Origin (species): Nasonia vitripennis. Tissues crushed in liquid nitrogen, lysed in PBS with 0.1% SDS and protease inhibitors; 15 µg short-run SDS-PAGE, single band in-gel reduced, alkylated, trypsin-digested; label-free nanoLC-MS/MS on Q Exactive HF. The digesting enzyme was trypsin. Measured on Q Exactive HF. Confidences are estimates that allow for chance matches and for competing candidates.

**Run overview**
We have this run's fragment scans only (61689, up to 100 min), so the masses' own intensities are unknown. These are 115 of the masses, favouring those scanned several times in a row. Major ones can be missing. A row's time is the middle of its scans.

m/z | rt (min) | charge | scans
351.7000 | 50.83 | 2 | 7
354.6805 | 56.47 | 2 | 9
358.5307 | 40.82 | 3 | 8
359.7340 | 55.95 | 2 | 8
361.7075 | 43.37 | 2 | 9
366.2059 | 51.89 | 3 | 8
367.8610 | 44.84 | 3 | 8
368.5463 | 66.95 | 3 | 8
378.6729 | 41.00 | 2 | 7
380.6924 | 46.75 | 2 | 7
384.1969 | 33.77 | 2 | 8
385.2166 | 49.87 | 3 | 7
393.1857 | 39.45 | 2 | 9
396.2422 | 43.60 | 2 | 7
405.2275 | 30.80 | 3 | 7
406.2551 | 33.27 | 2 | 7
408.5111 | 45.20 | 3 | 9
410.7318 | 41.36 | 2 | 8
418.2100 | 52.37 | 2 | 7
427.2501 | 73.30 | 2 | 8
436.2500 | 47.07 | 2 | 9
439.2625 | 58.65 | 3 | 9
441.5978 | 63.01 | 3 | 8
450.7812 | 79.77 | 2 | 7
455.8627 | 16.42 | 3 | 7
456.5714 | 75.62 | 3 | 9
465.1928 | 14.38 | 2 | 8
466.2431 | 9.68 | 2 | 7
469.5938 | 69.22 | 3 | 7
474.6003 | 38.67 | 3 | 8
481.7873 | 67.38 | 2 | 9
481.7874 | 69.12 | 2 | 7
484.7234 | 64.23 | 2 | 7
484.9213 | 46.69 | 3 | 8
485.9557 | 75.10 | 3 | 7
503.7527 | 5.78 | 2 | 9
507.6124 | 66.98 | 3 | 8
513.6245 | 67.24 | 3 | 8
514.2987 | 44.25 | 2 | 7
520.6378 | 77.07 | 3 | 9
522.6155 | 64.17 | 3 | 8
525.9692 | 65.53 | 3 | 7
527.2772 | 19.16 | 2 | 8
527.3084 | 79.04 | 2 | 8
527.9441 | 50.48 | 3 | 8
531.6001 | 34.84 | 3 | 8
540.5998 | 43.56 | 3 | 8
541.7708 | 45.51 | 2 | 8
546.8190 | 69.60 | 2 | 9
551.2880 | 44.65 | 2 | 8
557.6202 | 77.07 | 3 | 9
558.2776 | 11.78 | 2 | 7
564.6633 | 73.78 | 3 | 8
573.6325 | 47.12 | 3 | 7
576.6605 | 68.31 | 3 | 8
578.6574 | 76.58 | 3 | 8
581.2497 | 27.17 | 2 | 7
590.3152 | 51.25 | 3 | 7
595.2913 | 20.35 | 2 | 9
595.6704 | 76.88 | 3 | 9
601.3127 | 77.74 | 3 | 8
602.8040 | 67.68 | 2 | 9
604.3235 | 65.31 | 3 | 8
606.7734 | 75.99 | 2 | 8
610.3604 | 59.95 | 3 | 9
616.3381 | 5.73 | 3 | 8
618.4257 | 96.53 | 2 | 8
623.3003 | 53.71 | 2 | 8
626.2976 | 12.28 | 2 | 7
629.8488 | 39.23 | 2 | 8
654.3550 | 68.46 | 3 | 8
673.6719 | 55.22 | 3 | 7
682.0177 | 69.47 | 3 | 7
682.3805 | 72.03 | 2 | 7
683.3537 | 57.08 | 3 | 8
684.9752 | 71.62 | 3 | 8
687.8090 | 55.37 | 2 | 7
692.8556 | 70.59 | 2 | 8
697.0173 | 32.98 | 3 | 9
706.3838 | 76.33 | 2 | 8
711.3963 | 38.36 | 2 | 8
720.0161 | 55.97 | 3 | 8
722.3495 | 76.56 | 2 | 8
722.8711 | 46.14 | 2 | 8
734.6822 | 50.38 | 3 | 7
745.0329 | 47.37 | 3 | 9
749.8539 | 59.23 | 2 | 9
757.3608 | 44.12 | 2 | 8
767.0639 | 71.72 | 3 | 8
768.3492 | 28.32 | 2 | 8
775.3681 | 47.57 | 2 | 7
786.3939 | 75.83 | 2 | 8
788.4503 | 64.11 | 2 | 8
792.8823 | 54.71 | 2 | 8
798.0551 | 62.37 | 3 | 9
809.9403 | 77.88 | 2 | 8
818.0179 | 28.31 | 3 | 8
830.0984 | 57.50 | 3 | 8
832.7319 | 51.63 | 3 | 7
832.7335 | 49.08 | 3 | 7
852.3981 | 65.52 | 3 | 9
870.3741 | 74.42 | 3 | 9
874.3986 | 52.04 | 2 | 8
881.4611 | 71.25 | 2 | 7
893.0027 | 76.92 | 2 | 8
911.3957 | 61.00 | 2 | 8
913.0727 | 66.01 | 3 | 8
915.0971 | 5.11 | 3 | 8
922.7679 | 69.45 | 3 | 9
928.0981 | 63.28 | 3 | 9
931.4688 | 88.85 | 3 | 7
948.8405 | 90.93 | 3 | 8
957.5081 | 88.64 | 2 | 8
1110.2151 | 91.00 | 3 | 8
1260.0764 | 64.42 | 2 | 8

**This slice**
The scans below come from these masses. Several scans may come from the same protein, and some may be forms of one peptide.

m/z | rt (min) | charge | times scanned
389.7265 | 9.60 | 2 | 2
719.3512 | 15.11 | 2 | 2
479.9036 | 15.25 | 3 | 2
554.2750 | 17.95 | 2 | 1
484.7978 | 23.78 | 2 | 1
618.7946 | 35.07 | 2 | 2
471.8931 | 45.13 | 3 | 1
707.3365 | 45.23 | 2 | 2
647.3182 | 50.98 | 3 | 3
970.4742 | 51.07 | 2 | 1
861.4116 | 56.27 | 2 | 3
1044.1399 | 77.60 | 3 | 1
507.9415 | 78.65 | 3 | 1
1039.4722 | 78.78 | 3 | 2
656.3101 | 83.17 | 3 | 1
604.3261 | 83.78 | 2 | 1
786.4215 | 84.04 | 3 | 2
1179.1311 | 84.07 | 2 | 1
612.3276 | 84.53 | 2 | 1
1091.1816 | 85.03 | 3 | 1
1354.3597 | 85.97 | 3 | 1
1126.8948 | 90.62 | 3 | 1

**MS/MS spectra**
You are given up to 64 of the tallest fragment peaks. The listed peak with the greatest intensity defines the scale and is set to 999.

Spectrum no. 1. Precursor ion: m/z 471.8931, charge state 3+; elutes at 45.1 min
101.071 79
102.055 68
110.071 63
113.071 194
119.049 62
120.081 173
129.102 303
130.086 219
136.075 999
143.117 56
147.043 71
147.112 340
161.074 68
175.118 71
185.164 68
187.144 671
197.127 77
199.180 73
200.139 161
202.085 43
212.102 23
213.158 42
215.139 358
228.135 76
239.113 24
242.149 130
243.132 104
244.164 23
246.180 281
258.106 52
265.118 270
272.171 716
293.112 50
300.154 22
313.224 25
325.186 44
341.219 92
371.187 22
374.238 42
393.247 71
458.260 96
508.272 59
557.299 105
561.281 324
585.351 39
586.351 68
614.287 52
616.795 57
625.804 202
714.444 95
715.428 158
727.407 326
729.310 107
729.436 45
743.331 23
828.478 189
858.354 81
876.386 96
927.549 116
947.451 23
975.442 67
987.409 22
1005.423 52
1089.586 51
Explained peaks:
147.112	y1 +K
246.180	y2 +V
393.247	y3 +F
197.127	y3^2+
508.272	y4 +D
561.281	y10^2+
625.804	y11^2+ +E
293.112	b2 +YE
129.102	y1-H2O
130.086	y1-NH3
616.795	y11-H2O^2+
265.118	a2
102.055	imm E
120.081	imm F
136.075	imm Y
Sequence: YEGGRDLDDFVK
Confidence: almost certain, 99%
From: Protein disulfide-isomerase (A0A7M7G183)

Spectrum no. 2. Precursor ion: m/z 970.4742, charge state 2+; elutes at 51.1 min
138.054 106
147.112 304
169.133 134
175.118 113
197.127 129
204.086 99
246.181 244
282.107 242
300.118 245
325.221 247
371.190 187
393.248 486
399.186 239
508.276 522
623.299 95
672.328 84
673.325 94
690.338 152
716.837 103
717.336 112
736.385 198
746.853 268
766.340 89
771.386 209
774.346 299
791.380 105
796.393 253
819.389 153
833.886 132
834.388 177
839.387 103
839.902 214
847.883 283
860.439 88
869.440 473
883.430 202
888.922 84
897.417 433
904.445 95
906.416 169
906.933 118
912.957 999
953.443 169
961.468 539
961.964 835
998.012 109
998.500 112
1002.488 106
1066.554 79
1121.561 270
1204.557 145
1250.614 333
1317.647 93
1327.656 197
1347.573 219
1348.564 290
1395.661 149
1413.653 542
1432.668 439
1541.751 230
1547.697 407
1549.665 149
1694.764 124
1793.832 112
Relative to scan 1, the neutral mass is about 526.28 Da heavier. The peaks in common include that scan's y1, y2, y3 and y4. Shifted by that mass: that scan's b2 to 819.389 (b7 here).
Explained peaks:
147.112	y1 +K
246.181	y2 +V
393.248	y3 +F
508.276	y4 +D
623.299	y5 +D
736.385	y6 +L
1121.561	y10
1250.614	y11 +E
1413.653	y12 +Y
1541.751	y13 +K
771.386	y13^2+
869.440	y15^2+ +PV
912.957	y16^2+ +S
300.118	b3 +DSP
399.186	b4 +V
690.338	b6 +KY
819.389	b7 +E
1204.557	b11
1317.647	b12 +L
1432.668	b13 +D
716.837	b13^2+
1547.697	b14 +D
774.346	b14^2+
1694.764	b15 +F
847.883	b15^2+
1793.832	b16 +V
897.417	b16^2+
834.388	y7-NH3
1395.661	y12-H2O
860.439	y15-H2O^2+
904.445	y16-NH3^2+
282.107	b3-H2O
672.328	b6-H2O
673.325	b6-NH3
371.190	a4
961.468	prec-H2O^2+
961.964	prec-NH3^2+
169.133	int(PV-CO)
197.127	int(PV)
325.221	int(PVK)
717.336	b13^2+ iso1
Sequence: DSPVKYEGGRDLDDFVK
Confidence: almost certain, 99%
From: Protein disulfide-isomerase (A0A7M7G183)

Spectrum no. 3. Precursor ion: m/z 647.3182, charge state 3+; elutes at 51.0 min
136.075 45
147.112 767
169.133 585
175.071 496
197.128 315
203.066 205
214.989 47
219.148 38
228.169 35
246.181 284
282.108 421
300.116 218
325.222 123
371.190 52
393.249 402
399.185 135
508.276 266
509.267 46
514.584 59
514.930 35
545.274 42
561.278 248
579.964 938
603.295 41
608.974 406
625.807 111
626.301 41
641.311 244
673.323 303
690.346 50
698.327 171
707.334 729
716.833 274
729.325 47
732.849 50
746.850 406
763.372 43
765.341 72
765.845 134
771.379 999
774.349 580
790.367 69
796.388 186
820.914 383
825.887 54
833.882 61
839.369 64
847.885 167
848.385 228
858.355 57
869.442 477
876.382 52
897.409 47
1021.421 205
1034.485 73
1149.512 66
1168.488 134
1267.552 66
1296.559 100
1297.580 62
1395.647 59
The same neutral mass as scan 2, in a different charge state and at about the same time. The peaks in common include scan 2's b15^2+, b16^2+, y1, y2, y3, y4, y13^2+ and y15^2+.
Explained peaks:
147.112	y1 +K
246.181	y2 +V
393.249	y3 +F
197.128	y3^2+
508.276	y4 +D
561.278	y10^2+
625.807	y11^2+ +E
707.334	y12^2+ +Y
771.379	y13^2+ +K
820.914	y14^2+ +V
869.442	y15^2+ +P
579.964	y15^3+
608.974	y16^3+ +S
203.066	b2 +DS
300.116	b3 +P
399.185	b4 +V
690.346	b6 +KY
545.274	b10^2+
716.833	b13^2+ +DLD
774.349	b14^2+ +D
847.885	b15^2+ +F
897.409	b16^2+ +V
228.169	y2-H2O
1395.647	y12-H2O
698.327	y12-H2O^2+
282.108	b3-H2O
509.267	b5-H2O
673.323	b6-NH3
765.341	b14-H2O^2+
765.845	b14-NH3^2+
839.369	b15-NH3^2+
175.071	a2
371.190	a4
641.311	prec-H2O^3+
325.222	int(PVK)
136.075	imm Y
848.385	b15^2+ iso1
Sequence: DSPVKYEGGRDLDDFVK
Confidence: almost certain, 99%
From: Protein disulfide-isomerase (A0A7M7G183)

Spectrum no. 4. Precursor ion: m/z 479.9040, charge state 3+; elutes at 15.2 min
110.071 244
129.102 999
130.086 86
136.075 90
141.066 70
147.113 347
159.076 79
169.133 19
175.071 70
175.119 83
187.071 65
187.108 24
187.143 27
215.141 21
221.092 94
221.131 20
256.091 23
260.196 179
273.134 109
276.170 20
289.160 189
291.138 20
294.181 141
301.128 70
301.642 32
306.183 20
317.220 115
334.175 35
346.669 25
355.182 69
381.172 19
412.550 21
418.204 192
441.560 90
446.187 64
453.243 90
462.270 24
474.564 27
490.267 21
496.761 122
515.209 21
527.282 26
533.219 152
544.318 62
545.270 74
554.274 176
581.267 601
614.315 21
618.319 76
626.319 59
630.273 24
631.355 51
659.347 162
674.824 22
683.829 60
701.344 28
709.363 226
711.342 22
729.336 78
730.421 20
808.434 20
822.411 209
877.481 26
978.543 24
Explained peaks:
175.119	y1 +R
289.160	y3 +GG
418.204	y4 +E
581.267	y5 +Y
291.138	y5^2+
709.363	y6 +K
355.182	y6^2+
808.434	y7 +V
453.243	y8^2+ +P
496.761	y9^2+ +S
554.274	y10^2+ +D
618.319	y11^2+ +K
412.550	y11^3+
441.560	y12^3+ +S
446.187	b4
533.219	b5 +S
630.273	b6 +P
729.336	b7 +V
346.669	y6-NH3^2+
545.270	y10-H2O^2+
515.209	b5-H2O
175.071	a2
701.344	a7
136.075	imm Y
Sequence: DSKDSPVKYEGGR
Confidence: almost certain, 99%
From: Protein disulfide-isomerase (A0A7M7G183)

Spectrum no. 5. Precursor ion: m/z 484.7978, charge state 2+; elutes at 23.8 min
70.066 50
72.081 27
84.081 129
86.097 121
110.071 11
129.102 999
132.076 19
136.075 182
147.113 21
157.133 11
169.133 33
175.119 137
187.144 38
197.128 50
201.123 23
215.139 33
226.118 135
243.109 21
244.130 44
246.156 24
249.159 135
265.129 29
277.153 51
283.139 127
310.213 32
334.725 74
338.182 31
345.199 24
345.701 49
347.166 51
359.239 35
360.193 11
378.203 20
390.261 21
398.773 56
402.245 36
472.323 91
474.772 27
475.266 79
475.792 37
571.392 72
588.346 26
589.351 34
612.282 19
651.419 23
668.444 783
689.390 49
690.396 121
Explained peaks:
175.119	y1 +R
246.156	y2 +A
359.239	y3 +L
472.323	y4 +I
571.392	y5 +V
668.444	y6 +P
334.725	y6^2+
398.773	y7^2+ +K
651.419	y6-NH3
390.261	y7-NH3^2+
283.139	b3-H2O
475.792	prec-H2O^2+
310.213	int(PVI)
70.066	imm P
72.081	imm V
84.081	imm K-NH3
86.097	imm L/I
Sequence: GDKPVILAR
Confidence: almost certain, 99%
From: Protein disulfide-isomerase (A0A7M7G183)
Probable co-eluting peptide: YLTLKGDR (2+, m/z 483.27): b2 277.153, y3 347.166, b3 378.203, y5 588.346, y6 689.390

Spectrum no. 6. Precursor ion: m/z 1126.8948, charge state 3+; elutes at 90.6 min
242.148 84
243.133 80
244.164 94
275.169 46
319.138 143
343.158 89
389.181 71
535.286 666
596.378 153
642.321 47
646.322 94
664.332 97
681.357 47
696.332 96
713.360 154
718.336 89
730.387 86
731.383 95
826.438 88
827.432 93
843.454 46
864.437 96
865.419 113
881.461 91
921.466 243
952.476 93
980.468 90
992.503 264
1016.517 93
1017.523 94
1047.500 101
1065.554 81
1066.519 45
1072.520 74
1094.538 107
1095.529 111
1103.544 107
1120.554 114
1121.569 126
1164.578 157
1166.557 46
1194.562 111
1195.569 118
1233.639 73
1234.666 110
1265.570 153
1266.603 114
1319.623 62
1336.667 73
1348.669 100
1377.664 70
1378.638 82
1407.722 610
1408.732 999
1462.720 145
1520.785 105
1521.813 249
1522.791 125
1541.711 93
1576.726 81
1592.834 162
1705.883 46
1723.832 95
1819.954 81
Explained peaks:
275.169	y2 +QK
535.286	y4 +PY
664.332	y5 +E
864.437	y7 +SL
921.466	y8 +G
992.503	y9 +A
1120.554	y10 +Q
1233.639	y11 +L
1348.669	y12 +D
1462.720	y13 +N
718.336	b6
865.419	b7 +F
1194.562	b10 +SLE
1541.711	b13 +AFE
646.322	y5-H2O
1103.544	y10-NH3
1047.500	b9-H2O
343.158	int(LND)
389.181	int(PYQ)
1195.569	b10 iso1
Sequence: FALQEEFSLEAFEIFLNDLQAGSLEPYQK with an M+2 precursor
Confidence: almost certain, 99%
From: Protein disulfide-isomerase (A0A7M7G183)

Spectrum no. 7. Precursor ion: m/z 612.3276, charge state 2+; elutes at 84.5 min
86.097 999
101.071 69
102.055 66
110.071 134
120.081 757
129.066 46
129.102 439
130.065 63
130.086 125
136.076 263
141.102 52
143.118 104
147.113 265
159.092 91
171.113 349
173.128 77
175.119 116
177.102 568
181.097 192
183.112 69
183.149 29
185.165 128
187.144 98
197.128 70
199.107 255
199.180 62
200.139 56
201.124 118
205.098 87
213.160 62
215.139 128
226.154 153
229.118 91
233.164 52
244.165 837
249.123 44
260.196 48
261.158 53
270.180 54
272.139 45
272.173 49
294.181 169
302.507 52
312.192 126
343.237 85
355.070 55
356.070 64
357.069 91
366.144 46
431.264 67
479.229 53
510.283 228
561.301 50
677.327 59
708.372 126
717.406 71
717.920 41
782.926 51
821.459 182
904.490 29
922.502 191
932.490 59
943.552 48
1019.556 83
Explained peaks:
147.113	y1 +K
244.165	y2 +P
343.237	y3 +V
561.301	y4 +W[+31.9898]
708.372	y5 +F
821.459	y6 +L
922.502	y7 +T
1019.556	y8 +P
510.283	y8^2+
205.098	b2 +GF
129.102	y1-H2O
130.086	y1-NH3
226.154	y2-H2O
904.490	y7-H2O
177.102	a2
171.113	int(PT-CO)
181.097	int(PT-H2O)
187.144	int(TL-CO)
197.128	int(VP)
199.107	int(PT)
215.139	int(TL)
233.164	int(LF-CO)
261.158	int(LF)
294.181	int(PTL-H2O)
312.192	int(PTL)
366.144	int(FW[+31.9898])
479.229	int(LFW[+31.9898])
677.327	int(PTLFW[+31.9898])
86.097	imm L/I
120.081	imm F
159.092	imm W
Sequence: GFPTLFW[+31.9898]VPK
Confidence: highly likely, 90%
From: Protein disulfide-isomerase (A0A7M7G183)

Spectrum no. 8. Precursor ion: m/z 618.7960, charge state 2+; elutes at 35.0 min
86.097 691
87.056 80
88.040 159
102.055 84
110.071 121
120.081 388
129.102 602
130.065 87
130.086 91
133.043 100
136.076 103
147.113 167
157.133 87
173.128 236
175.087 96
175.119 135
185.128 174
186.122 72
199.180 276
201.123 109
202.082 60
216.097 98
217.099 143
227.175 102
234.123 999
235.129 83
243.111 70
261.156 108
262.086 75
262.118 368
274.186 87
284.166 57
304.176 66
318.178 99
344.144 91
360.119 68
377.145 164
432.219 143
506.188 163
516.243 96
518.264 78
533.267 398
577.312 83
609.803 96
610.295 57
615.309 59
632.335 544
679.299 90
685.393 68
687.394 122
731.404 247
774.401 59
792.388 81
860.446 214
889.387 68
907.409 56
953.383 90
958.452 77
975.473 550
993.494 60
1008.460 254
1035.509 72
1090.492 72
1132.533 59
Explained peaks:
147.113	y1 +K
318.178	y3 +NG
432.219	y4 +N
533.267	y5 +T
632.335	y6 +V
731.404	y7 +V
860.446	y8 +E
975.473	y9 +D
262.118	b2 +NF
377.145	b3 +D
506.188	b4 +E
129.102	y1-H2O
130.086	y1-NH3
186.122	y2-H2O
516.243	y5-NH3
615.309	y6-NH3
958.452	y9-NH3
360.119	b3-NH3
87.056	a1
234.123	a2
173.128	int(VT-CO)
201.123	int(VT)
216.097	int(TN)
344.144	int(DEV)
88.040	imm D
102.055	imm E
120.081	imm F
Sequence: NFDEVVTNNGK
Confidence: almost certain, 99%
From: Protein disulfide-isomerase (A0A7M7G183)

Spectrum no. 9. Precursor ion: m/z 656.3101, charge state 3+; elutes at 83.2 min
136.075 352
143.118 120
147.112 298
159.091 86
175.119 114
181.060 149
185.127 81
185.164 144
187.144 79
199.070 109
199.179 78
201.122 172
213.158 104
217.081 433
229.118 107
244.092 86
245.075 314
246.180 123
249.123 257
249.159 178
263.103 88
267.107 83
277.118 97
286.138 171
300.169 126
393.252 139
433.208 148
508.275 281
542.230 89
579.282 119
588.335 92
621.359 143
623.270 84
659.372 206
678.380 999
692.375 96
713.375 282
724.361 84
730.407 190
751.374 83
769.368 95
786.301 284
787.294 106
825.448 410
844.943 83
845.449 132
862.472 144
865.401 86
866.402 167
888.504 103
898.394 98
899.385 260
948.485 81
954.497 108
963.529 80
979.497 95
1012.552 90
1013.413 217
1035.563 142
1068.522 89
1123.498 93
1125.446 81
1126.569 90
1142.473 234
Explained peaks:
147.112	y1 +K
246.180	y2 +V
393.252	y3 +F
508.275	y4 +D
621.359	y5 +I
678.380	y6 +G
825.448	y7 +F
954.497	y8 +E
1068.522	y9 +N
724.361	y12^2+ +HEL
245.075	b2 +DE
786.301	b6
899.385	b7 +L
1142.473	b9 +NE
1125.446	b9-NH3
217.081	a2
201.122	int(ID-CO)
229.118	int(ID)
244.092	int(NE)
249.123	int(EF-CO)
263.103	int(DF)
267.107	int(HE)
277.118	int(EF)
286.138	int(GID)
433.208	int(FGID)
542.230	int(EFQH)
Sequence: DEFQHELNEFGIDFVK
Confidence: almost certain, 99%
From: Protein disulfide-isomerase (A0A7M7G183)

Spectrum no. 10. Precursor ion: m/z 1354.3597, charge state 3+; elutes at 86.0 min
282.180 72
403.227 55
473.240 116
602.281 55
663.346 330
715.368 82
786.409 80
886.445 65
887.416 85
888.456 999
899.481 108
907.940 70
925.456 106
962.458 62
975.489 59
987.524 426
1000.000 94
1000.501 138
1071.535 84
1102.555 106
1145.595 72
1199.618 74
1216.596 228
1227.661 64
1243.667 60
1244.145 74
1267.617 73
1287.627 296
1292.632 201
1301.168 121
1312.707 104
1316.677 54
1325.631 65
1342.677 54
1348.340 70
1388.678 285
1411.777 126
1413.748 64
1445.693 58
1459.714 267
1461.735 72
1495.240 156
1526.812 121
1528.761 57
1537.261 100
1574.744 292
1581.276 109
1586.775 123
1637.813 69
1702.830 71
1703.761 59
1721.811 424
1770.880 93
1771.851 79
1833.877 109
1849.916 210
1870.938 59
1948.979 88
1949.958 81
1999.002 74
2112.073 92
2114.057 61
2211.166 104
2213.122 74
Explained peaks:
403.227	y3 +EVR
663.346	y5 +PY
888.456	y7 +PQ
987.524	y8 +V
1102.555	y9 +D
1216.596	y10 +N
1287.627	y11 +A
1388.678	y12 +T
1459.714	y13 +A
1574.744	y14 +D
1721.811	y15 +F
1849.916	y16 +K
925.456	y16^2+
1948.979	y17 +V
1145.595	y20^2+ +VEI
1267.617	y22^2+ +ED
1495.240	y26^2+
1581.276	y28^2+ +GD
1637.813	y29^2+ +L
282.180	b3 +LAP
786.409	b7
899.481	b8 +L
1071.535	b10 +GD
1199.618	b11 +K
1312.707	b12 +L
1411.777	b13 +V
1526.812	b14 +D
1770.880	b16 +ED
1999.002	b18 +VE
1000.000	b18^2+
2112.073	b19 +I
2211.166	b20 +V
1243.667	b22^2+ +KF
1301.168	b23^2+ +D
1537.261	b28^2+
1586.775	b29^2+ +V
1292.632	b23-NH3^2+
1413.748	b26-H2O^2+
1528.761	b28-NH3^2+
1348.340	prec-NH3^3+
473.240	int(PIFD)
602.281	int(PIFDE)
715.368	int(PIFDEL)
1000.501	b18^2+ iso1
Sequence: LAPIFDELGDKLVDEDVEIVKFDATANDVPQPYEVR with an M+1 precursor
Confidence: almost certain, 99%
From: Protein disulfide-isomerase (A0A7M7G183)

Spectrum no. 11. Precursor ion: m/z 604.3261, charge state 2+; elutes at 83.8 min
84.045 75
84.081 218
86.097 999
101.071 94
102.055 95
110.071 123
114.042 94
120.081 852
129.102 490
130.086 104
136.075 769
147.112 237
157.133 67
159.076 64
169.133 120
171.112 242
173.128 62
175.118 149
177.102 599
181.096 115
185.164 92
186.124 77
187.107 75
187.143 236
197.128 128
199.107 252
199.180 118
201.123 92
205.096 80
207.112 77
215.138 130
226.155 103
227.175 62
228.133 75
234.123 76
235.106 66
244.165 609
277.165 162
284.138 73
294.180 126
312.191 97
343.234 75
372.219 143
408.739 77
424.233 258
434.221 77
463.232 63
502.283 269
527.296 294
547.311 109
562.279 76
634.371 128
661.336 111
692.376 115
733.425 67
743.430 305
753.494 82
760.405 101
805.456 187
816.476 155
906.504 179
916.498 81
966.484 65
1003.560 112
Relative to scan 7, this peptide measures about 16.00 Da lighter. Shared peaks include scan 7's b2, y1, y2 and y3. Shifted by that mass, divided by the ion's charge: that scan's y5 to 692.376, y6 to 805.456, y7 to 906.504, y8 to 1003.560, y8^2+ to 502.283.
Explained peaks:
147.112	y1 +K
244.165	y2 +P
343.234	y3 +V
692.376	y5 +FW[+15.9949]
805.456	y6 +L
906.504	y7 +T
1003.560	y8 +P
502.283	y8^2+
205.096	b2 +GF
129.102	y1-H2O
130.086	y1-NH3
226.155	y2-H2O
527.296	y4-H2O
284.138	b3-H2O
177.102	a2
294.180	int(PTL-H2O)
312.191	int(PTL)
463.232	int(LFW[+15.9949])
661.336	int(PTLFW[+15.9949])
760.405	int(PTLFW[+15.9949]V)
84.081	imm K-NH3
86.097	imm L/I
120.081	imm F
Sequence: GFPTLFW[+15.9949]VPK
Confidence: more likely than not, 70%
From: Protein disulfide-isomerase (A0A7M7G183), if the peptide is right

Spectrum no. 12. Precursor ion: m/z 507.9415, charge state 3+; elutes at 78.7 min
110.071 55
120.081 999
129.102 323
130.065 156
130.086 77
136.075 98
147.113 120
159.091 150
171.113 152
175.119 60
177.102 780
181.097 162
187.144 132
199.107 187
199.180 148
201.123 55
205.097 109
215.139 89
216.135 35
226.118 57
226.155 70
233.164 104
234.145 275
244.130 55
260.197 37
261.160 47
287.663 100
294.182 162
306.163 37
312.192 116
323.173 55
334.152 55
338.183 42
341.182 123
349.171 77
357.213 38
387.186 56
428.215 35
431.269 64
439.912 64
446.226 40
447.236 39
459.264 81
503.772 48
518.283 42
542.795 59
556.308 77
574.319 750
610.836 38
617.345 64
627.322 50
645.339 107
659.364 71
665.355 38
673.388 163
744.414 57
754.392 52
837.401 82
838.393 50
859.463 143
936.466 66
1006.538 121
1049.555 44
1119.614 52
Relative to scan 7, this peptide measures about 298.16 Da heavier. Shared peaks include scan 7's b2 and y1. Moved by the same mass, divided by the ion's charge: that scan's y4 to 859.463 (y7 here), y5 to 1006.538 (y8 here), y6 to 1119.614 (y9 here), y8^2+ to 659.364 (y11^2+ here).
Explained peaks:
147.113	y1 +K
234.145	y2 +S
349.171	y3 +D
574.319	y5 +PK
287.663	y5^2+
673.388	y6 +V
859.463	y7 +W
1006.538	y8 +F
503.772	y8^2+
1119.614	y9 +L
610.836	y10^2+ +T
659.364	y11^2+ +P
439.912	y11^3+
205.097	b2 +GF
129.102	y1-H2O
130.086	y1-NH3
216.135	y2-H2O
556.308	y5-H2O
645.339	b6-H2O
177.102	a2
171.113	int(PT-CO)
181.097	int(PT-H2O)
187.144	int(TL-CO)
199.107	int(PT)
215.139	int(TL)
226.155	int(PK)
233.164	int(LF-CO)
244.130	int(KD)
261.160	int(LF)
294.182	int(PTL-H2O)
306.163	int(FW-CO)
312.192	int(PTL)
334.152	int(FW)
341.182	int(PKD)
428.215	int(PKDS)
447.236	int(LFW)
120.081	imm F
159.091	imm W
Sequence: GFPTLFWVPKDSK
Confidence: almost certain, 99%
From: Protein disulfide-isomerase (A0A7M7G183)
Probable co-eluting peptide: LLDKLVGDFIEEK (3+, m/z 506.95): y4 518.283, y7 837.401, y8 936.466, y9 1049.555

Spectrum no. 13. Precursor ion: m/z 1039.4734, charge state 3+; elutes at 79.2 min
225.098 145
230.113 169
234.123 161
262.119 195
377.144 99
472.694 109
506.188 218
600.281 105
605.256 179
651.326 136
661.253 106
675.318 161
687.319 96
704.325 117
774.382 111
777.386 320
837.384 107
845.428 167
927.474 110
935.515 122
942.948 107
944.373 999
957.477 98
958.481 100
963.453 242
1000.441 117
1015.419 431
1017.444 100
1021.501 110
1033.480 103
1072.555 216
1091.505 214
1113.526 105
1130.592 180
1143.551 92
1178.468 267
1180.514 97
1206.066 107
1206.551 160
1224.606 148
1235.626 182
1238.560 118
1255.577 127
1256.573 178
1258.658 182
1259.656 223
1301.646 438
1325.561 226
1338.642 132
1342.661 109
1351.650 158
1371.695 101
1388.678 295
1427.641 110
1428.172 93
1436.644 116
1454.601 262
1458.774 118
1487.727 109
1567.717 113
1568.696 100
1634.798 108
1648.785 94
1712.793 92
Explained peaks:
661.253	y5
944.373	y7 +PW
472.694	y7^2+
1015.419	y8 +A
1178.468	y9 +Y
1325.561	y10 +F
1454.601	y11 +E
1206.551	y20^2+
1427.641	y24^2+
262.119	b2 +NF
377.144	b3 +D
506.188	b4 +E
605.256	b5 +V
704.325	b6 +V
234.123	a2
Sequence: NFDEVVTNN[+0.9840]GKDTLIEFYAPWC[+57.0215]GHC[+57.0215]K with an M+1 precursor
Confidence: about even, 55%
Close rivals: NFDEVVTNNGKDTLIEFYAPWC[+57.0215]GHC[+57.0215]K with an M+2 precursor - less likely, 25%; NFDEVVTN[+0.9840]NGKDTLIEFYAPWC[+57.0215]GHC[+57.0215]K with an M+1 precursor - less likely, 10%
From: Protein disulfide-isomerase (A0A7M7G183)

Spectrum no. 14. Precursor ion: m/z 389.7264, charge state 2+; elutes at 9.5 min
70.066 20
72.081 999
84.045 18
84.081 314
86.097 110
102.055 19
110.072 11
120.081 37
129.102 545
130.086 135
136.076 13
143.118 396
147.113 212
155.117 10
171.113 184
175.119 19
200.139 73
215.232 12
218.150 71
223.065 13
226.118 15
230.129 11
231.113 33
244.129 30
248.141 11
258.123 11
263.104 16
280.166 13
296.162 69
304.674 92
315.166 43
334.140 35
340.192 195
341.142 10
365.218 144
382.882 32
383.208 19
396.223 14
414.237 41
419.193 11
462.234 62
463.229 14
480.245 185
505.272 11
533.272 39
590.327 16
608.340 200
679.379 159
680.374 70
Explained peaks:
147.113	y1 +K
218.150	y2 +A
365.218	y3 +F
480.245	y4 +D
608.340	y5 +K
304.674	y5^2+
679.379	y6 +A
340.192	y6^2+
171.113	b2 +VA
414.237	b4 +KD
129.102	y1-H2O
130.086	y1-NH3
200.139	y2-H2O
462.234	y4-H2O
590.327	y5-H2O
296.162	y5-NH3^2+
396.223	b4-H2O
143.118	a2
244.129	int(KD)
263.104	int(DF)
315.166	int(AKD)
334.140	int(DFA)
72.081	imm V
84.081	imm K-NH3
120.081	imm F
Sequence: VAKDFAK
Confidence: almost certain, 99%
From: Protein disulfide-isomerase (A0A7M7G183)

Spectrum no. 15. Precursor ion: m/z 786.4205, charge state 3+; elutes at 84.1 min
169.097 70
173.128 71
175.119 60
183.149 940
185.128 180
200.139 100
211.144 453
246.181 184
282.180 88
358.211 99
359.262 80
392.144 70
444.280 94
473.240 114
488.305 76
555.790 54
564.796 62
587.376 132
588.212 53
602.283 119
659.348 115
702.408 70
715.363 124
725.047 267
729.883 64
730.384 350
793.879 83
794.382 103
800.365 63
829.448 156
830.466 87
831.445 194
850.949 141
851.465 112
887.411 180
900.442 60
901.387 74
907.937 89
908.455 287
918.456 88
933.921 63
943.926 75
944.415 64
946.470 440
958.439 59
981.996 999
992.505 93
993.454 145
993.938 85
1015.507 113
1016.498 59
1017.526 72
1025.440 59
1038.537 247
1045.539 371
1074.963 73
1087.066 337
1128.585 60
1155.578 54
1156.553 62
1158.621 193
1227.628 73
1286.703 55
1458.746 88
Explained peaks:
246.181	y2 +VK
359.262	y3 +I
488.305	y4 +E
587.376	y5 +V
702.408	y6 +D
831.445	y7 +E
946.470	y8 +D
1045.539	y9 +V
1158.621	y10 +L
1286.703	y11 +K
1458.746	y13 +GD
729.883	y13^2+
850.949	y15^2+ +EL
908.455	y16^2+ +D
981.996	y17^2+ +F
1038.537	y18^2+ +I
1087.066	y19^2+ +P
725.047	y19^3+
185.128	b2 +LA
282.180	b3 +P
169.097	int(AP)
183.149	int(PI-CO)
211.144	int(PI)
358.211	int(PIF)
392.144	int(FDE)
473.240	int(PIFD)
602.283	int(PIFDE)
715.363	int(PIFDEL)
Sequence: LAPIFDELGDKLVDEDVEIVK
Confidence: almost certain, 99%
From: Protein disulfide-isomerase (A0A7M7G183)

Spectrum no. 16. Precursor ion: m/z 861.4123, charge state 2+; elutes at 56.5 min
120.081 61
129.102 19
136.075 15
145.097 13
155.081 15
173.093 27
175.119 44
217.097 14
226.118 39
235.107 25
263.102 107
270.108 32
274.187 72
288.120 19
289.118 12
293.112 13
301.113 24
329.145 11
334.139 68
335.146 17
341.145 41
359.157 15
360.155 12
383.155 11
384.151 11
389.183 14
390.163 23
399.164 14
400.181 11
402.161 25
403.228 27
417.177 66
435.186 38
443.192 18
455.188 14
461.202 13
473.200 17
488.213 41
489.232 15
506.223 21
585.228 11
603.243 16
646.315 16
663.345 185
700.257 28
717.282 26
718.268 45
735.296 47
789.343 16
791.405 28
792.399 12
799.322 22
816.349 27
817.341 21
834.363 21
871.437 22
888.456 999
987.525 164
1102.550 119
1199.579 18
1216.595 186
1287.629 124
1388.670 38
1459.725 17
Explained peaks:
175.119	y1 +R
274.187	y2 +V
403.228	y3 +E
663.345	y5 +PY
791.405	y6 +Q
888.456	y7 +P
987.525	y8 +V
1102.550	y9 +D
1216.595	y10 +N
1287.629	y11 +A
1388.670	y12 +T
1459.725	y13 +A
263.102	b2 +FD
334.139	b3 +A
435.186	b4 +T
506.223	b5 +A
735.296	b7 +ND
834.363	b8 +V
646.315	y5-NH3
871.437	y7-NH3
1199.579	y10-NH3
417.177	b4-H2O
488.213	b5-H2O
603.243	b6-NH3
717.282	b7-H2O
718.268	b7-NH3
816.349	b8-H2O
817.341	b8-NH3
235.107	a2
145.097	int(AT-CO)
155.081	int(AT-H2O)
173.093	int(AT)
226.118	int(PQ)
270.108	int(DAT-H2O)
288.120	int(DAT)
293.112	int(YE)
301.113	int(AND)
329.145	int(NDV)
359.157	int(DATA)
389.183	int(QPY)
390.163	int(PYE)
400.181	int(ANDV)
402.161	int(TAND)
489.232	int(PYEV)
120.081	imm F
136.075	imm Y
Sequence: FDATANDVPQPYEVR
Confidence: almost certain, 99%
From: Protein disulfide-isomerase (A0A7M7G183)

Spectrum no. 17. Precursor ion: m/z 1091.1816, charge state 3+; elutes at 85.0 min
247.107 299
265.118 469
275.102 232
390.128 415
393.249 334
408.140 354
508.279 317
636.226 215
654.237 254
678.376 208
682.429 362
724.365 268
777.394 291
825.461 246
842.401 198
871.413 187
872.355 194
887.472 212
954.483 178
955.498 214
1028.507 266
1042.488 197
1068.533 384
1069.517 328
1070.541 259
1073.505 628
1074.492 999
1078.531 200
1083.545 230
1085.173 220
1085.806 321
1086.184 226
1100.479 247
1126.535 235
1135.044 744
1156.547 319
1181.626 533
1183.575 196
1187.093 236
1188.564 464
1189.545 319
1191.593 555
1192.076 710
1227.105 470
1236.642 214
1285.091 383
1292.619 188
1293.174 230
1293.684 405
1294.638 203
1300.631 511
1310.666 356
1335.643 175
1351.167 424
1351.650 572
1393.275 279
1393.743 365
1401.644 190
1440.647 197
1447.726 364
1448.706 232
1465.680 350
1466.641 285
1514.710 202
Relative to scan 9, the neutral mass is about 1304.61 Da heavier. The peaks in common include scan 9's y3, y4, y6, y7, y8, y9 and y12^2+.
Explained peaks:
393.249	y3 +FVK
508.279	y4 +D
678.376	y6 +GI
825.461	y7 +F
954.483	y8 +E
1068.533	y9 +N
1181.626	y10 +L
1310.666	y11 +E
1447.726	y12 +H
724.365	y12^2+
1135.044	y19^2+
1191.593	y20^2+ +I
1227.105	y21^2+ +A
1300.631	y22^2+ +F
1351.167	y23^2+ +T
408.140	b3 +EYD
1126.535	y19-NH3^2+
275.102	b2-H2O
390.128	b3-H2O
654.237	b5-H2O
872.355	b7-H2O
265.118	a2
1085.173	prec-H2O^3+
Sequence: EYDYTFAISSKDEFQHELNEFGIDFVK
Confidence: highly likely, 90%
From: Protein disulfide-isomerase (A0A7M7G183)

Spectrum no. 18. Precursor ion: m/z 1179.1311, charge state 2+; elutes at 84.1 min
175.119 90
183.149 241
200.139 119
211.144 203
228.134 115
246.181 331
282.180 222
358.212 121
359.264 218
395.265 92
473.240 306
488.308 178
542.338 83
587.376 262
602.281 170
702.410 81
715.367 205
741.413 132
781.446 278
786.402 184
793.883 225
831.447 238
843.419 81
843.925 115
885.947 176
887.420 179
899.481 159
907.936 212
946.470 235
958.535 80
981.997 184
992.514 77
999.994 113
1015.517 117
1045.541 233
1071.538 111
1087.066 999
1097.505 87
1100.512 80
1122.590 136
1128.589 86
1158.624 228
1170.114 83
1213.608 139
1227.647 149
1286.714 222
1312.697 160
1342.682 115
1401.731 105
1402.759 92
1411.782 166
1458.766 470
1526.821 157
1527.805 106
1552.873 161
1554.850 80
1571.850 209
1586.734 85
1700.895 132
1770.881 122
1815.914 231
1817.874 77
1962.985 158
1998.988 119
The same neutral mass as scan 15, at another charge and at about the same time. Shared peaks include scan 15's y7, y8, y9, y10, y11, y13, y17^2+ and y19^2+.
Explained peaks:
246.181	y2 +VK
359.264	y3 +I
488.308	y4 +E
587.376	y5 +V
702.410	y6 +D
831.447	y7 +E
946.470	y8 +D
1045.541	y9 +V
1158.624	y10 +L
1286.714	y11 +K
1401.731	y12 +D
1458.766	y13 +G
1571.850	y14 +L
1700.895	y15 +E
1815.914	y16 +D
1962.985	y17 +F
981.997	y17^2+
1087.066	y19^2+ +PI
1122.590	y20^2+ +A
282.180	b3 +LAP
395.265	b4 +I
542.338	b5 +F
786.402	b7 +DE
899.481	b8 +L
1071.538	b10 +GD
1411.782	b13 +KLV
1526.821	b14 +D
1770.881	b16 +ED
885.947	b16^2+
1998.988	b18 +VE
999.994	b18^2+
1170.114	prec-H2O^2+
183.149	int(PI-CO)
211.144	int(PI)
358.212	int(PIF)
473.240	int(PIFD)
602.281	int(PIFDE)
715.367	int(PIFDEL)
Sequence: LAPIFDELGDKLVDEDVEIVK
Confidence: almost certain, 99%
From: Protein disulfide-isomerase (A0A7M7G183)

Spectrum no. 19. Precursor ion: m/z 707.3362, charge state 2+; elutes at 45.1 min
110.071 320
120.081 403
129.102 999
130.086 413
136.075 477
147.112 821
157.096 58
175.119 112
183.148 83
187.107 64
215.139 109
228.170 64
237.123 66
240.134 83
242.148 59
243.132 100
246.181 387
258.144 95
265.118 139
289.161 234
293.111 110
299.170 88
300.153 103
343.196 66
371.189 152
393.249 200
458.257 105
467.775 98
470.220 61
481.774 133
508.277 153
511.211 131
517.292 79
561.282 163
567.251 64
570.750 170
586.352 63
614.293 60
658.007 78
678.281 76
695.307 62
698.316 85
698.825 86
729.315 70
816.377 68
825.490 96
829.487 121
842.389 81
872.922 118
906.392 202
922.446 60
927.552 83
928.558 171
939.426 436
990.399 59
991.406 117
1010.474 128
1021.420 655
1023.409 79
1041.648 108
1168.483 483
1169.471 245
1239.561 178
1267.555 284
The same neutral mass as scan 1, in a different charge state and at about the same time. Recurring here: scan 1's b2, y1, y2, y3, y4 and y10^2+.
Explained peaks:
147.112	y1 +K
246.181	y2 +V
393.249	y3 +F
508.277	y4 +D
561.282	y10^2+
293.111	b2 +YE
678.281	b6
906.392	b8 +LD
1021.420	b9 +D
511.211	b9^2+
1168.483	b10 +F
1267.555	b11 +V
129.102	y1-H2O
130.086	y1-NH3
228.170	y2-H2O
265.118	a2
1239.561	a11
698.825	prec-NH3^2+
120.081	imm F
136.075	imm Y
Sequence: YEGGRDLDDFVK
Confidence: almost certain, 99%
From: Protein disulfide-isomerase (A0A7M7G183)

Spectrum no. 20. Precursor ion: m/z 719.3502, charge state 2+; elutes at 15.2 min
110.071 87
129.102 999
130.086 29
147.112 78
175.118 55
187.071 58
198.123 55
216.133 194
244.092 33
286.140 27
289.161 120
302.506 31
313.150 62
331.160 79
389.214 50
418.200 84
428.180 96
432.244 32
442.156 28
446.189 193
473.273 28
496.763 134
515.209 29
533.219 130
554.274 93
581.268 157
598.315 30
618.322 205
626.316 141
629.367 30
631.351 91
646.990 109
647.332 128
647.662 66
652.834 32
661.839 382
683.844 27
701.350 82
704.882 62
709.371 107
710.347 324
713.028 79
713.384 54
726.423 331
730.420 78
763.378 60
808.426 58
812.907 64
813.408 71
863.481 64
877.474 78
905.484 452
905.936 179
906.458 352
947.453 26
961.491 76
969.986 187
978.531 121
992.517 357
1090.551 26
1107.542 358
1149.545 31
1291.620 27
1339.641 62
Same neutral mass as scan 4, in a different charge state and at about the same time. Recurring here: that scan's y3, y4, y5, y6, y7, y9^2+, y10^2+ and y11^2+.
Explained peaks:
175.118	y1 +R
289.161	y3 +GG
418.200	y4 +E
581.268	y5 +Y
709.371	y6 +K
808.426	y7 +V
905.484	y8 +P
992.517	y9 +S
496.763	y9^2+
1107.542	y10 +D
554.274	y10^2+
618.322	y11^2+ +K
661.839	y12^2+ +S
331.160	b3 +DSK
446.189	b4 +D
533.219	b5 +S
1149.545	b10
652.834	y12-H2O^2+
313.150	b3-H2O
428.180	b4-H2O
515.209	b5-H2O
710.347	prec-H2O^2+
187.071	int(EG)
198.123	int(SK-H2O)
216.133	int(SK)
244.092	int(EGG)
Sequence: DSKDSPVKYEGGR
Confidence: almost certain, 99%
From: Protein disulfide-isomerase (A0A7M7G183)

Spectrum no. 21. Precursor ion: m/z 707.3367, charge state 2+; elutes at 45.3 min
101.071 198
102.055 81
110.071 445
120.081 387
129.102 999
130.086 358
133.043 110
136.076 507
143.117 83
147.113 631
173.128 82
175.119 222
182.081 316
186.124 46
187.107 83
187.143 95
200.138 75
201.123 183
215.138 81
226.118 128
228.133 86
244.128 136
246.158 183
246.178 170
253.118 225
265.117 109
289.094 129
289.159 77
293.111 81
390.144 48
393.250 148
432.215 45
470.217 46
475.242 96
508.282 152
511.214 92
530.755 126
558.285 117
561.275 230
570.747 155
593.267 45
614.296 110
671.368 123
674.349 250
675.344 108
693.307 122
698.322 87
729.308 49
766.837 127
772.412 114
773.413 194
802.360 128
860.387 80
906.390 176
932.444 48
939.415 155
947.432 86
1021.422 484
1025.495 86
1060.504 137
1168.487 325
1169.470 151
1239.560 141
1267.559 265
The same precursor as scan 19 and at about the same time. Shared peaks include that scan's b9^2+, b10, b11, y1, y2, y3, y4 and y10^2+.
Explained peaks:
147.113	y1 +K
246.178	y2 +V
393.250	y3 +F
508.282	y4 +D
561.275	y10^2+
293.111	b2 +YE
906.390	b8
1021.422	b9 +D
511.214	b9^2+
1168.487	b10 +F
1267.559	b11 +V
129.102	y1-H2O
130.086	y1-NH3
265.117	a2
1239.560	a11
698.322	prec-H2O^2+
102.055	imm E
120.081	imm F
136.076	imm Y
Sequence: YEGGRDLDDFVK
Confidence: highly likely, 90%
From: Protein disulfide-isomerase (A0A7M7G183)

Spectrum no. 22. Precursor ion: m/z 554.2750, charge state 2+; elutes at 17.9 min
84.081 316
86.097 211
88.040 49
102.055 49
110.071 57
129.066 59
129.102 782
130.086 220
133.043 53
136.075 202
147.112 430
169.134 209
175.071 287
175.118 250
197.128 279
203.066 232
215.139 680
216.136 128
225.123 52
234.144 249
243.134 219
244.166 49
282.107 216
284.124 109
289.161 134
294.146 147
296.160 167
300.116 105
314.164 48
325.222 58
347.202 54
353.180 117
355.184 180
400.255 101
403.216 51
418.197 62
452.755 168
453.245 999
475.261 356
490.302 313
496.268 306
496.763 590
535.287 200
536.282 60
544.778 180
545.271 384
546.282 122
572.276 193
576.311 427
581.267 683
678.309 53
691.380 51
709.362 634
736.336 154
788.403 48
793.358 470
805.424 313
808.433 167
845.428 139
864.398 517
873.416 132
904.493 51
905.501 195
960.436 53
Against scan 20, this peptide measures about 330.15 Da lighter. The peaks in common include that scan's y1, y3, y5, y6, y7 and y9^2+. Moved by the same mass, divided by the ion's charge: that scan's b5 to 203.066 (b2 here), y11^2+ to 453.245 (y8^2+ here).
Explained peaks:
175.118	y1 +R
289.161	y3 +GG
581.267	y5 +YE
709.362	y6 +K
355.184	y6^2+
808.433	y7 +V
453.245	y8^2+ +P
496.763	y9^2+ +S
203.066	b2 +DS
300.116	b3 +P
282.107	b3-H2O
88.040	a1
175.071	a2
545.271	prec-H2O^2+
325.222	int(PVK)
84.081	imm K-NH3
102.055	imm E
136.075	imm Y
Sequence: DSPVKYEGGR
Confidence: almost certain, 99%
From: Protein disulfide-isomerase (A0A7M7G183)
Probable co-eluting peptide: ELAGC[+57.0215]TGATAR (2+, m/z 553.77): b2 243.134, y3 347.202, y5 475.261, y6 576.311, y7 736.336, y8 793.358, y9 864.398

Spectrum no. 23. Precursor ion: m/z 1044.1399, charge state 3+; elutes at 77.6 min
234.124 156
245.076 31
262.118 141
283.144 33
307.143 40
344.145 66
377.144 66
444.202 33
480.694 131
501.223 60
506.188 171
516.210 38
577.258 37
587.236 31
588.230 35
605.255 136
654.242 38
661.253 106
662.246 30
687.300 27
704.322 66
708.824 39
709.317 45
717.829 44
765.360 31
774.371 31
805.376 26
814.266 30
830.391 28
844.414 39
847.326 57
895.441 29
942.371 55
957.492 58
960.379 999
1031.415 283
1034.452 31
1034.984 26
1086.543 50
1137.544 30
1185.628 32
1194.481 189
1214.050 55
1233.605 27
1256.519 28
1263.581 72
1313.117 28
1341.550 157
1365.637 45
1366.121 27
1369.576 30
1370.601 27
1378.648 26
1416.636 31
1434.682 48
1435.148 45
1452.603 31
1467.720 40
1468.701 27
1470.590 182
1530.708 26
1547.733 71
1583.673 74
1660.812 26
Against scan 8, the neutral mass is about 1893.82 Da heavier. Shared peaks include scan 8's b2, b3 and b4.
Explained peaks:
307.143	y2 +C[+57.0215]K
444.202	y3 +H
501.223	y4 +G
661.253	y5 +C[+57.0215]
960.379	y7 +PW[+15.9949]
480.694	y7^2+
1031.415	y8 +A
516.210	y8^2+
1194.481	y9 +Y
1341.550	y10 +F
1470.590	y11 +E
1583.673	y12 +I
1214.050	y20^2+
1263.581	y21^2+ +V
1313.117	y22^2+ +V
1435.148	y24^2+ +DE
262.118	b2 +NF
377.144	b3 +D
506.188	b4 +E
605.255	b5 +V
704.322	b6 +V
805.376	b7 +T
717.829	b13^2+
1547.733	b14 +L
774.371	b14^2+
1660.812	b15 +I
895.441	b16^2+ +E
588.230	b5-NH3
687.300	b6-NH3
1416.636	b13-H2O
708.824	b13-H2O^2+
709.317	b13-NH3^2+
1530.708	b14-NH3
765.360	b14-H2O^2+
234.124	a2
577.258	a5
245.076	int(DE)
344.145	int(DEV)
654.242	int(PW[+15.9949]C[+57.0215]GH)
Sequence: NFDEVVTNNGKDTLIEFYAPW[+15.9949]C[+57.0215]GHC[+57.0215]K
Confidence: more likely than not, 75%
Close rivals: NFDEVVTNNGKDTLIEFYAP[+15.9949]WC[+57.0215]GHC[+57.0215]K - less likely, 15%
From: Protein disulfide-isomerase (A0A7M7G183)

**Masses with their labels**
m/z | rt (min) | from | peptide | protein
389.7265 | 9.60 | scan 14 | VAKDFAK | Protein disulfide-isomerase (A0A7M7G183)
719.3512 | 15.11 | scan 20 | DSKDSPVKYEGGR | Protein disulfide-isomerase (A0A7M7G183)
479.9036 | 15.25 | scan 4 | DSKDSPVKYEGGR | Protein disulfide-isomerase (A0A7M7G183)
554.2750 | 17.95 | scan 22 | DSPVKYEGGR | Protein disulfide-isomerase (A0A7M7G183)
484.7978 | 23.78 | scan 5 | GDKPVILAR | Protein disulfide-isomerase (A0A7M7G183)
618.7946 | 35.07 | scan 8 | NFDEVVTNNGK | Protein disulfide-isomerase (A0A7M7G183)
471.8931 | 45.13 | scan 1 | YEGGRDLDDFVK | Protein disulfide-isomerase (A0A7M7G183)
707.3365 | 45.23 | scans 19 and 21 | YEGGRDLDDFVK | Protein disulfide-isomerase (A0A7M7G183)
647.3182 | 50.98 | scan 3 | DSPVKYEGGRDLDDFVK | Protein disulfide-isomerase (A0A7M7G183)
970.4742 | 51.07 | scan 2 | DSPVKYEGGRDLDDFVK | Protein disulfide-isomerase (A0A7M7G183)
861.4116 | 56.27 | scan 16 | FDATANDVPQPYEVR | Protein disulfide-isomerase (A0A7M7G183)
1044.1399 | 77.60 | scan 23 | NFDEVVTNNGKDTLIEFYAPW[+15.9949]C[+57.0215]GHC[+57.0215]K (site uncertain) | Protein disulfide-isomerase (A0A7M7G183)
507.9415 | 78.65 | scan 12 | GFPTLFWVPKDSK | Protein disulfide-isomerase (A0A7M7G183)
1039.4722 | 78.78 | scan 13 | NFDEVVTNN[+0.9840]GKDTLIEFYAPWC[+57.0215]GHC[+57.0215]K with an M+1 precursor (uncertain) | Protein disulfide-isomerase (A0A7M7G183)
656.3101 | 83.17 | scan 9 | DEFQHELNEFGIDFVK | Protein disulfide-isomerase (A0A7M7G183)
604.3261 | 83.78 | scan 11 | GFPTLFW[+15.9949]VPK (uncertain) | Protein disulfide-isomerase (A0A7M7G183), if the peptide is right
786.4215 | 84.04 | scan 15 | LAPIFDELGDKLVDEDVEIVK | Protein disulfide-isomerase (A0A7M7G183)
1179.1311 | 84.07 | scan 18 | LAPIFDELGDKLVDEDVEIVK | Protein disulfide-isomerase (A0A7M7G183)
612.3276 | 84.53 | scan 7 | GFPTLFW[+31.9898]VPK | Protein disulfide-isomerase (A0A7M7G183)
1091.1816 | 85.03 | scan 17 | EYDYTFAISSKDEFQHELNEFGIDFVK | Protein disulfide-isomerase (A0A7M7G183)
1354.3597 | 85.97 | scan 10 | LAPIFDELGDKLVDEDVEIVKFDATANDVPQPYEVR with an M+1 precursor | Protein disulfide-isomerase (A0A7M7G183)
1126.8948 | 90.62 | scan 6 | FALQEEFSLEAFEIFLNDLQAGSLEPYQK with an M+2 precursor | Protein disulfide-isomerase (A0A7M7G183)

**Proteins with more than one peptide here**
- Scans 1, 2, 3, 4, 5, 6, 7, 8, 9, 10, 12, 13, 14, 15, 16, 17, 18, 19, 20, 21, 22 and 23: 16 peptides of Protein disulfide-isomerase (A0A7M7G183). These scans cover residues 283-325, 332-360, 379-404 and 406-471 of its 498 residues. Scan 11 may belong here too.